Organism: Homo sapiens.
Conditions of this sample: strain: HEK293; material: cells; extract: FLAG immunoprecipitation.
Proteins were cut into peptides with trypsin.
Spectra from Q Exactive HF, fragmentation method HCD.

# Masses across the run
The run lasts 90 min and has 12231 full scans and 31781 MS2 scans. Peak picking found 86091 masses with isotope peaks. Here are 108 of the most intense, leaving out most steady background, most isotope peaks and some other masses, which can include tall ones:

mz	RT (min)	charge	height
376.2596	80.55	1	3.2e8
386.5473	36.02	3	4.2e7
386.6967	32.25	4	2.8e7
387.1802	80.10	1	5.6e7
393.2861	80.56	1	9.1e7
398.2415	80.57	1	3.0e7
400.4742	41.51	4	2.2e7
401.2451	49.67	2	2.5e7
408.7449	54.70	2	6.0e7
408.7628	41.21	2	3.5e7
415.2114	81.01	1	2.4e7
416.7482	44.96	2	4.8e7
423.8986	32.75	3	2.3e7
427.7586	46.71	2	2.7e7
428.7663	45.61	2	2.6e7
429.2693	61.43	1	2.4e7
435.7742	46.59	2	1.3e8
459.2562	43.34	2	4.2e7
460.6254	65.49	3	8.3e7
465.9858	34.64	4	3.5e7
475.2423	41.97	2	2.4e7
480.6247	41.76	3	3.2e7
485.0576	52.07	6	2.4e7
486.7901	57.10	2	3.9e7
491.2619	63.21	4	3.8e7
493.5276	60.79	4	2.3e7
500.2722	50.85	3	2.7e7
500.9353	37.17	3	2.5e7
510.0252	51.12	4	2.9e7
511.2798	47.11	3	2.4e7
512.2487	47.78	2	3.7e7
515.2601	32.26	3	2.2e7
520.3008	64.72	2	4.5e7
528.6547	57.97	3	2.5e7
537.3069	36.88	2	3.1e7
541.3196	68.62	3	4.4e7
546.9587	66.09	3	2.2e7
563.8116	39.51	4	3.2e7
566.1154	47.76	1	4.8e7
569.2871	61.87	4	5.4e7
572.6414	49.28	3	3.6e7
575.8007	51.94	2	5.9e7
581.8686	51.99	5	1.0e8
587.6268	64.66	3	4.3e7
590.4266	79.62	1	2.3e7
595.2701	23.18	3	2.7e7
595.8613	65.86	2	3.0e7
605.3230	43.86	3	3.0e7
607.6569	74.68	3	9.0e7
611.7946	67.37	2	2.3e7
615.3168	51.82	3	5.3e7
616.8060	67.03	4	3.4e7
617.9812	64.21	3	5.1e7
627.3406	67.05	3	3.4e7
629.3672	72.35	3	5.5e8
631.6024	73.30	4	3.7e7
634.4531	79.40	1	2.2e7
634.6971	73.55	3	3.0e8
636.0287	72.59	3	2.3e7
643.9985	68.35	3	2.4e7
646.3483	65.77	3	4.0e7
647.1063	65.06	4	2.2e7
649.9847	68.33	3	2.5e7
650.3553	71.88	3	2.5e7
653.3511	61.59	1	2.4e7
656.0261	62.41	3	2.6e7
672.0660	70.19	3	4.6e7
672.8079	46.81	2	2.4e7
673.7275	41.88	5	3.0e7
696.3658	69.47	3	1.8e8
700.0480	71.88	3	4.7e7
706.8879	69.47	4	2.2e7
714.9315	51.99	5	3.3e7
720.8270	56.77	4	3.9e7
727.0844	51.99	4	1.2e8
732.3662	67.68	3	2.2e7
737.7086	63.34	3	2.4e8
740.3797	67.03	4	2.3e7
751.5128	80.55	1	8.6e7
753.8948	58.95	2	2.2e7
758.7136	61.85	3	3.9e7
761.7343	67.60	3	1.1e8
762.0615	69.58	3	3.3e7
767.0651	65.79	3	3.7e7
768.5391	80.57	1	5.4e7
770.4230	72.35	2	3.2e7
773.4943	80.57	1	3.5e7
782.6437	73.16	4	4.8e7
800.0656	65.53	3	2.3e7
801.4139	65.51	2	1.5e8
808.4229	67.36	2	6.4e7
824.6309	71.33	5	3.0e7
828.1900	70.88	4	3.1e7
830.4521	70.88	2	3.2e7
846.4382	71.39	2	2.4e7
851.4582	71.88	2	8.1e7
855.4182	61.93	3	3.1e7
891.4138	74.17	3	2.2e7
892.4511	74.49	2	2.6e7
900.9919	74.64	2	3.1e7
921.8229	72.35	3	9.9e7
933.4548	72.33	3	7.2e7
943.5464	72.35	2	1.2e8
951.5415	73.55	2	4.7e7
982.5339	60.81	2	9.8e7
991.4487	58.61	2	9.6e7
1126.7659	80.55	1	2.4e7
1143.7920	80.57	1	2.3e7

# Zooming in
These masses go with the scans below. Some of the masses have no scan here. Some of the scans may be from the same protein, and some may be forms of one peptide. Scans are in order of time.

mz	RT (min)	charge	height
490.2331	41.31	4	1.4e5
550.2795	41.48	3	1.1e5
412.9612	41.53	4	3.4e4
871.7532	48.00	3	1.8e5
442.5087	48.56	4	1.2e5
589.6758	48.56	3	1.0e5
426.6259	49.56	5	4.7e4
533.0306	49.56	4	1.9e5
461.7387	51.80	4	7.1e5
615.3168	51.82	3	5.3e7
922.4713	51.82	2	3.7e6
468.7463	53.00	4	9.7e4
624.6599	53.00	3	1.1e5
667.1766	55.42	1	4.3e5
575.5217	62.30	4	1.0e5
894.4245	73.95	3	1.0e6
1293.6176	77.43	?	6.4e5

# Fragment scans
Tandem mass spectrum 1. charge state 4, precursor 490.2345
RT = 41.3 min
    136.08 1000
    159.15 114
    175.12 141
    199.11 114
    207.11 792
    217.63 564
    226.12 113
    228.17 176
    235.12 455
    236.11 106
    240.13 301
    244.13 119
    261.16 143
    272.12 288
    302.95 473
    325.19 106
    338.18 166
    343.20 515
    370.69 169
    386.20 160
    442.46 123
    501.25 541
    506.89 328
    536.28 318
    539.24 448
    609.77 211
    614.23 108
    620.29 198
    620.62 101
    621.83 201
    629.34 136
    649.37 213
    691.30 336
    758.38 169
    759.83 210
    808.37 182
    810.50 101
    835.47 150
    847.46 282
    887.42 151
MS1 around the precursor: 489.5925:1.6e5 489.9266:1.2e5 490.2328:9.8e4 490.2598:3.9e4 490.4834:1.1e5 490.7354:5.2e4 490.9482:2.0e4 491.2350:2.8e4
First choice: VKDPHYAEMEEKYYR
Confidence: firm
Source protein: Chromodomain-helicase-DNA-binding protein 3 (CHD3, Q12873)
Peak assignments: 136.08 immonium Y | 501.25 y(3) | 343.20 b(3) | 235.12 int. PH | 539.24 y(12)+++ | 691.30 y(10)++ | 506.89 y(11)+++ | 609.77 y(9)++ | 759.83 y(11)++ | 620.29 y(14)+++ | 808.37 y(12)++ | 228.17 b(2) | 758.38 y(5) | 370.69 b(6)++ | 338.18 y(2) | 887.42 y(6) | 175.12 y(1) | 629.34 y(4) | 244.13 int. KD | 325.19 b(3)-H2O

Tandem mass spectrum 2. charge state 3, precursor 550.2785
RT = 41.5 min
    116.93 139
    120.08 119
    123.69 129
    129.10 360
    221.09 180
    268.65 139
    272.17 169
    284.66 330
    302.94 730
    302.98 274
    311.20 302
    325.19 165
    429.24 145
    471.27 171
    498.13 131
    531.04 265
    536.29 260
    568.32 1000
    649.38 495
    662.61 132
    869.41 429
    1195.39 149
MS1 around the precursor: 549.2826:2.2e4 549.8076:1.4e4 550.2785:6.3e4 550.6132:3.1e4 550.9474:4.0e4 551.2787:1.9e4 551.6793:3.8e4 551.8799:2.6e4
First choice: HRELIMGEDPAQPR
Confidence: good
Source protein: Chromodomain-helicase-DNA-binding protein 3 (CHD3, Q12873)
Peak assignments: 568.32 y(5) | 649.38 b(5) | 869.41 y(8) | 284.66 y(5)++ | 536.29 b(4) | 471.27 y(4) | 272.17 y(2) | 325.19 b(5)++ | 268.65 b(4)++

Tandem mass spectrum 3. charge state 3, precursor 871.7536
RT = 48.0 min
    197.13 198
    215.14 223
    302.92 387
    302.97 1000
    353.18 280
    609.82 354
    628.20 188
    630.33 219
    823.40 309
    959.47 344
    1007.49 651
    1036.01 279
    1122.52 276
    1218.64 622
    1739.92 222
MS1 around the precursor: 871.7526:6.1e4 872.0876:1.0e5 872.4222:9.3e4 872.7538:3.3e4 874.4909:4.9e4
First choice: ELQGDGPPSSPTNDPTVKYETQPR
Confidence: tentative
Source protein: Chromodomain-helicase-DNA-binding protein 3 (CHD3, Q12873), if the peptide is right
Peak assignments: 1007.49 y(18)++ | 1218.64 y(10) | 609.82 y(10)++ | 823.40 y(14)++ | 353.18 b(3)-H2O | 1036.01 y(19)++ | 215.14 a(2)

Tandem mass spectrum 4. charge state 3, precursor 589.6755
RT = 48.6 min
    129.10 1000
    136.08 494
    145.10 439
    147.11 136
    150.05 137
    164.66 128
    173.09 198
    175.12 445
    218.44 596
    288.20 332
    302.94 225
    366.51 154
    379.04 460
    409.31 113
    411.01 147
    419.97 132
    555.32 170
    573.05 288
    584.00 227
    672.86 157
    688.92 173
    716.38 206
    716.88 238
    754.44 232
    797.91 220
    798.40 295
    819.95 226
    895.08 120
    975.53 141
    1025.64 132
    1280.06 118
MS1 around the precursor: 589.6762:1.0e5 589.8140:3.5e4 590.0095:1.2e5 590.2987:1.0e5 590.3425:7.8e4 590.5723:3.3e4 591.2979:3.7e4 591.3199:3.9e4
First choice: KMMLTHLVVRPGLGSK
Confidence: good
Source protein: Chromodomain-helicase-DNA-binding protein 3 (CHD3, Q12873) (or a close relative)
Peak assignments: 129.10 y(1)-H2O | 754.44 y(14)++ | 584.00 p-NH3+++ | 819.95 y(15)++ | 688.92 y(13)++ | 147.11 y(1) | 1025.64 y(10)

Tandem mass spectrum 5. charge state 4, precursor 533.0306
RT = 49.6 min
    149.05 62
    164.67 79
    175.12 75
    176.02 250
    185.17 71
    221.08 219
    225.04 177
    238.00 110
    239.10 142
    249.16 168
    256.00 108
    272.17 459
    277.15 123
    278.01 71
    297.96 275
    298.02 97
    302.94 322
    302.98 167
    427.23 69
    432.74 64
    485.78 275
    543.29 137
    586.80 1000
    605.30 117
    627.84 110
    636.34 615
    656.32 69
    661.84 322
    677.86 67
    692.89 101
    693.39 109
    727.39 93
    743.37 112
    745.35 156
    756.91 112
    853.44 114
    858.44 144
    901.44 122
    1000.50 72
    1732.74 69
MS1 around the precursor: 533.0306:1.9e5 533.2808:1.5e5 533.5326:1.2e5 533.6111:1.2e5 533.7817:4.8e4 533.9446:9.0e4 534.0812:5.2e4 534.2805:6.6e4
First choice: EKEMVGALVSDGLDRKEPR
Confidence: good
Source protein: Chromodomain-helicase-DNA-binding protein 3 (CHD3, Q12873)
Peak assignments: 586.80 y(10)++ | 636.34 y(11)++ | 272.17 y(2) | 485.78 y(8)++ | 745.35 b(7) | 858.44 b(8) | 543.29 y(9)++ | 756.91 y(14)++ | 175.12 y(1)

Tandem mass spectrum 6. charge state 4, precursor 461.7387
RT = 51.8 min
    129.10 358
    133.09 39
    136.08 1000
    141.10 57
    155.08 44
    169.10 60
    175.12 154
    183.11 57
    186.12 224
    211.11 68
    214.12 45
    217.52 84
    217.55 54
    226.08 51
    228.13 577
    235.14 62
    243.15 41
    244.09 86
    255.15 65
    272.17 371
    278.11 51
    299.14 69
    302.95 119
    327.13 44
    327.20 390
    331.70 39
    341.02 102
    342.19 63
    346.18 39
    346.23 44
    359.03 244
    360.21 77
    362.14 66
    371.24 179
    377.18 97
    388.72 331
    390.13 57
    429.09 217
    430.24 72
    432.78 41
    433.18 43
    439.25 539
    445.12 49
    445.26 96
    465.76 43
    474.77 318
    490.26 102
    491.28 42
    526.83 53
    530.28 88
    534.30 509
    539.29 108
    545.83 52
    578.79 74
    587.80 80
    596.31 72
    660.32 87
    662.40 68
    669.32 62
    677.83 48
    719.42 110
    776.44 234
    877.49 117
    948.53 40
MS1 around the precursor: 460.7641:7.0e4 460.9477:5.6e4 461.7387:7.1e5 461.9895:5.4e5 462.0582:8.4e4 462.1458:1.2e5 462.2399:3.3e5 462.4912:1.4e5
First choice: INVYYNEATGGKYVPR
Confidence: firm
Source protein: Tubulin beta-4B chain (TUBB4B, P68371)
Peak assignments: 136.08 immonium Y | 228.13 b(2) | 439.25 y(8)++ | 534.30 y(4) | 327.20 b(3) | 272.17 y(2) | 388.72 y(7)++ | 474.77 y(9)++ | 776.44 y(7) | 186.12 y(3)++ | 371.24 y(3) | 175.12 y(1) | 877.49 y(8) | 719.42 y(6) | 539.29 y(10)++ | 490.26 b(4) | 377.18 int. NVY | 530.28 y(10)-H2O++ | 244.09 int. NE | 587.80 y(11)-NH3++ | 360.21 y(6)++ | 430.24 y(8)-H2O++ | 596.31 y(11)++ | 299.14 int. YY-CO | 662.40 y(5) | 211.11 b(2)-NH3 | 255.15 y(2)-NH3 | 669.32 y(12)-NH3++ | 226.08 int. NE-H2O | 278.11 int. YN | 214.12 int. NV | 327.13 int. YY | 465.76 y(9)-H2O++ | 243.15 int. GGK | 948.53 y(9) | 331.70 y(5)++

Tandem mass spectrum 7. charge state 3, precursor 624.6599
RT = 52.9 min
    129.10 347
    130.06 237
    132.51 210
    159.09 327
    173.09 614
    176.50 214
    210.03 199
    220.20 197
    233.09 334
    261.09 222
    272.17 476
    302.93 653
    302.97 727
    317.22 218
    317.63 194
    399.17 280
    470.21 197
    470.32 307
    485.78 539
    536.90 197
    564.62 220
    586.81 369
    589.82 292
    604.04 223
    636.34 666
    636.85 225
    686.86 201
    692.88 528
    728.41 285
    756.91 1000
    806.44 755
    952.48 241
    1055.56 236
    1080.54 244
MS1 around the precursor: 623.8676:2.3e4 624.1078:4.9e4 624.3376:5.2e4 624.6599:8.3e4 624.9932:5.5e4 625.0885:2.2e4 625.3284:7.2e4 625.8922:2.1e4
Relative to scan 5, the neutral mass is about 257.14 Da lighter. Recurring here: that scan's y(2), y(8)++, y(10)++, y(11)++ and y(14)++.
First choice: EMVGALVSDGLDRKEPR
Confidence: firm
Source protein: Chromodomain-helicase-DNA-binding protein 3 (CHD3, Q12873)
Peak assignments: 756.91 y(14)++ | 806.44 y(15)++ | 636.34 y(11)++ | 485.78 y(8)++ | 692.88 y(12)++ | 272.17 y(2) | 586.81 y(10)++ | 233.09 a(2) | 728.41 y(13)++ | 399.17 b(4)-H2O | 261.09 b(2) | 470.21 b(5)-H2O

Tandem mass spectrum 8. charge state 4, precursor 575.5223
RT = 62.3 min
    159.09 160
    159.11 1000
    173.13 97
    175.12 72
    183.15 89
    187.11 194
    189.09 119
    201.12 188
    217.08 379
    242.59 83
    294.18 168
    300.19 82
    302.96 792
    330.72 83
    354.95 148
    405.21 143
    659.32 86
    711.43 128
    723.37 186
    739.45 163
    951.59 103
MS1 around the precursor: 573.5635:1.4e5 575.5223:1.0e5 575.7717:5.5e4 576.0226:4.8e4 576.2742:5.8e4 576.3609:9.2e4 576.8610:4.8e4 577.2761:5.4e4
First choice: unassigned

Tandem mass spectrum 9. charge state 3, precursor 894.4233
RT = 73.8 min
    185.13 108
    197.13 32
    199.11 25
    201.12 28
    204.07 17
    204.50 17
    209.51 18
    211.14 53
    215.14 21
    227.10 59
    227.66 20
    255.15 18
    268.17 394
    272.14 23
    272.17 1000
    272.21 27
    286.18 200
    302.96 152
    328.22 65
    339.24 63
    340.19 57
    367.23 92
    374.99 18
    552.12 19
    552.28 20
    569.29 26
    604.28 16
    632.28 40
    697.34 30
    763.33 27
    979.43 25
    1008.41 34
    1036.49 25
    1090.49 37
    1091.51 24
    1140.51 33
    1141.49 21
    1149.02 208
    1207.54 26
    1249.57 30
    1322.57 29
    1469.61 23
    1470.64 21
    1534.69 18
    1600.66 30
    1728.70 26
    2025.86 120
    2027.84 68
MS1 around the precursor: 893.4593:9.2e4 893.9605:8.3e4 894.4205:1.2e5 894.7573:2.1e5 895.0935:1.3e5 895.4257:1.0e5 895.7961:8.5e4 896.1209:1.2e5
First choice: ALTVPELTQQMFDAKNMMAACDPR
Confidence: firm
Source protein: Tubulin beta-4B chain (TUBB4B, P68371) (or a close relative)
Peak assignments: 272.17 y(2) | 268.17 b(3)-H2O | 1149.02 y(20)++ | 286.18 b(3) | 185.13 b(2) | 367.23 b(4)-H2O | 227.10 int. PE | 340.19 int. PEL | 632.28 y(6) | 1008.41 y(9) | 1140.51 y(20)-NH3++ | 197.13 int. VP | 1600.66 y(14) | 1322.57 y(12) | 201.12 int. TV | 763.33 y(7) | 1207.54 y(11) | 569.29 int. PELTQ | 1728.70 y(15) | 199.11 int. PE-CO | 979.43 y(17)++ | 1469.61 y(13) | 215.14 int. LT | 255.15 y(2)-NH3 | 604.28 y(11)++

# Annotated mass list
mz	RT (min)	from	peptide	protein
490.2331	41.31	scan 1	VKDPHYAEMEEKYYR	CHD3
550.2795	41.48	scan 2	HRELIMGEDPAQPR	CHD3
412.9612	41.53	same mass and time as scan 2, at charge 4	HRELIMGEDPAQPR	CHD3
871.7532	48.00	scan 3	ELQGDGPPSSPTNDPTVKYETQPR (uncertain)	CHD3, if the peptide is right
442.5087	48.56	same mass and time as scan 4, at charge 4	KMMLTHLVVRPGLGSK	CHD3 (or a close relative)
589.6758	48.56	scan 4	KMMLTHLVVRPGLGSK	CHD3 (or a close relative)
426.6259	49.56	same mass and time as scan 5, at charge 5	EKEMVGALVSDGLDRKEPR	CHD3
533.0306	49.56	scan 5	EKEMVGALVSDGLDRKEPR	CHD3
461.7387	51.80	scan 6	INVYYNEATGGKYVPR	TUBB4B
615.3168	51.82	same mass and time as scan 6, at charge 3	INVYYNEATGGKYVPR	TUBB4B
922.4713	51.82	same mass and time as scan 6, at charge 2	INVYYNEATGGKYVPR	TUBB4B
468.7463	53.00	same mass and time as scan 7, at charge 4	EMVGALVSDGLDRKEPR	CHD3
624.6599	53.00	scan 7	EMVGALVSDGLDRKEPR	CHD3
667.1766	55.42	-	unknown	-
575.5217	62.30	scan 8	unknown	-
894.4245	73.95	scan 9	ALTVPELTQQMFDAKNMMAACDPR	TUBB4B (or a close relative)
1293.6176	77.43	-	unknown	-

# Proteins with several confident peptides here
- Scans 1, 2, 4, 5 and 7: 5 peptides of Chromodomain-helicase-DNA-binding protein 3 (CHD3, Q12873). These scans cover residues 609-623, 683-696, 1201-1216 and 1973-1991 of its 2000 residues. 1 of the peptides could also come from a close relative. Scan 3 may belong here too.
- Scans 6 and 9: 2 peptides of Tubulin beta-4B chain (TUBB4B, P68371). These scans cover residues 47-62 and 283-306 of its 445 residues. 1 of the peptides could also come from a close relative.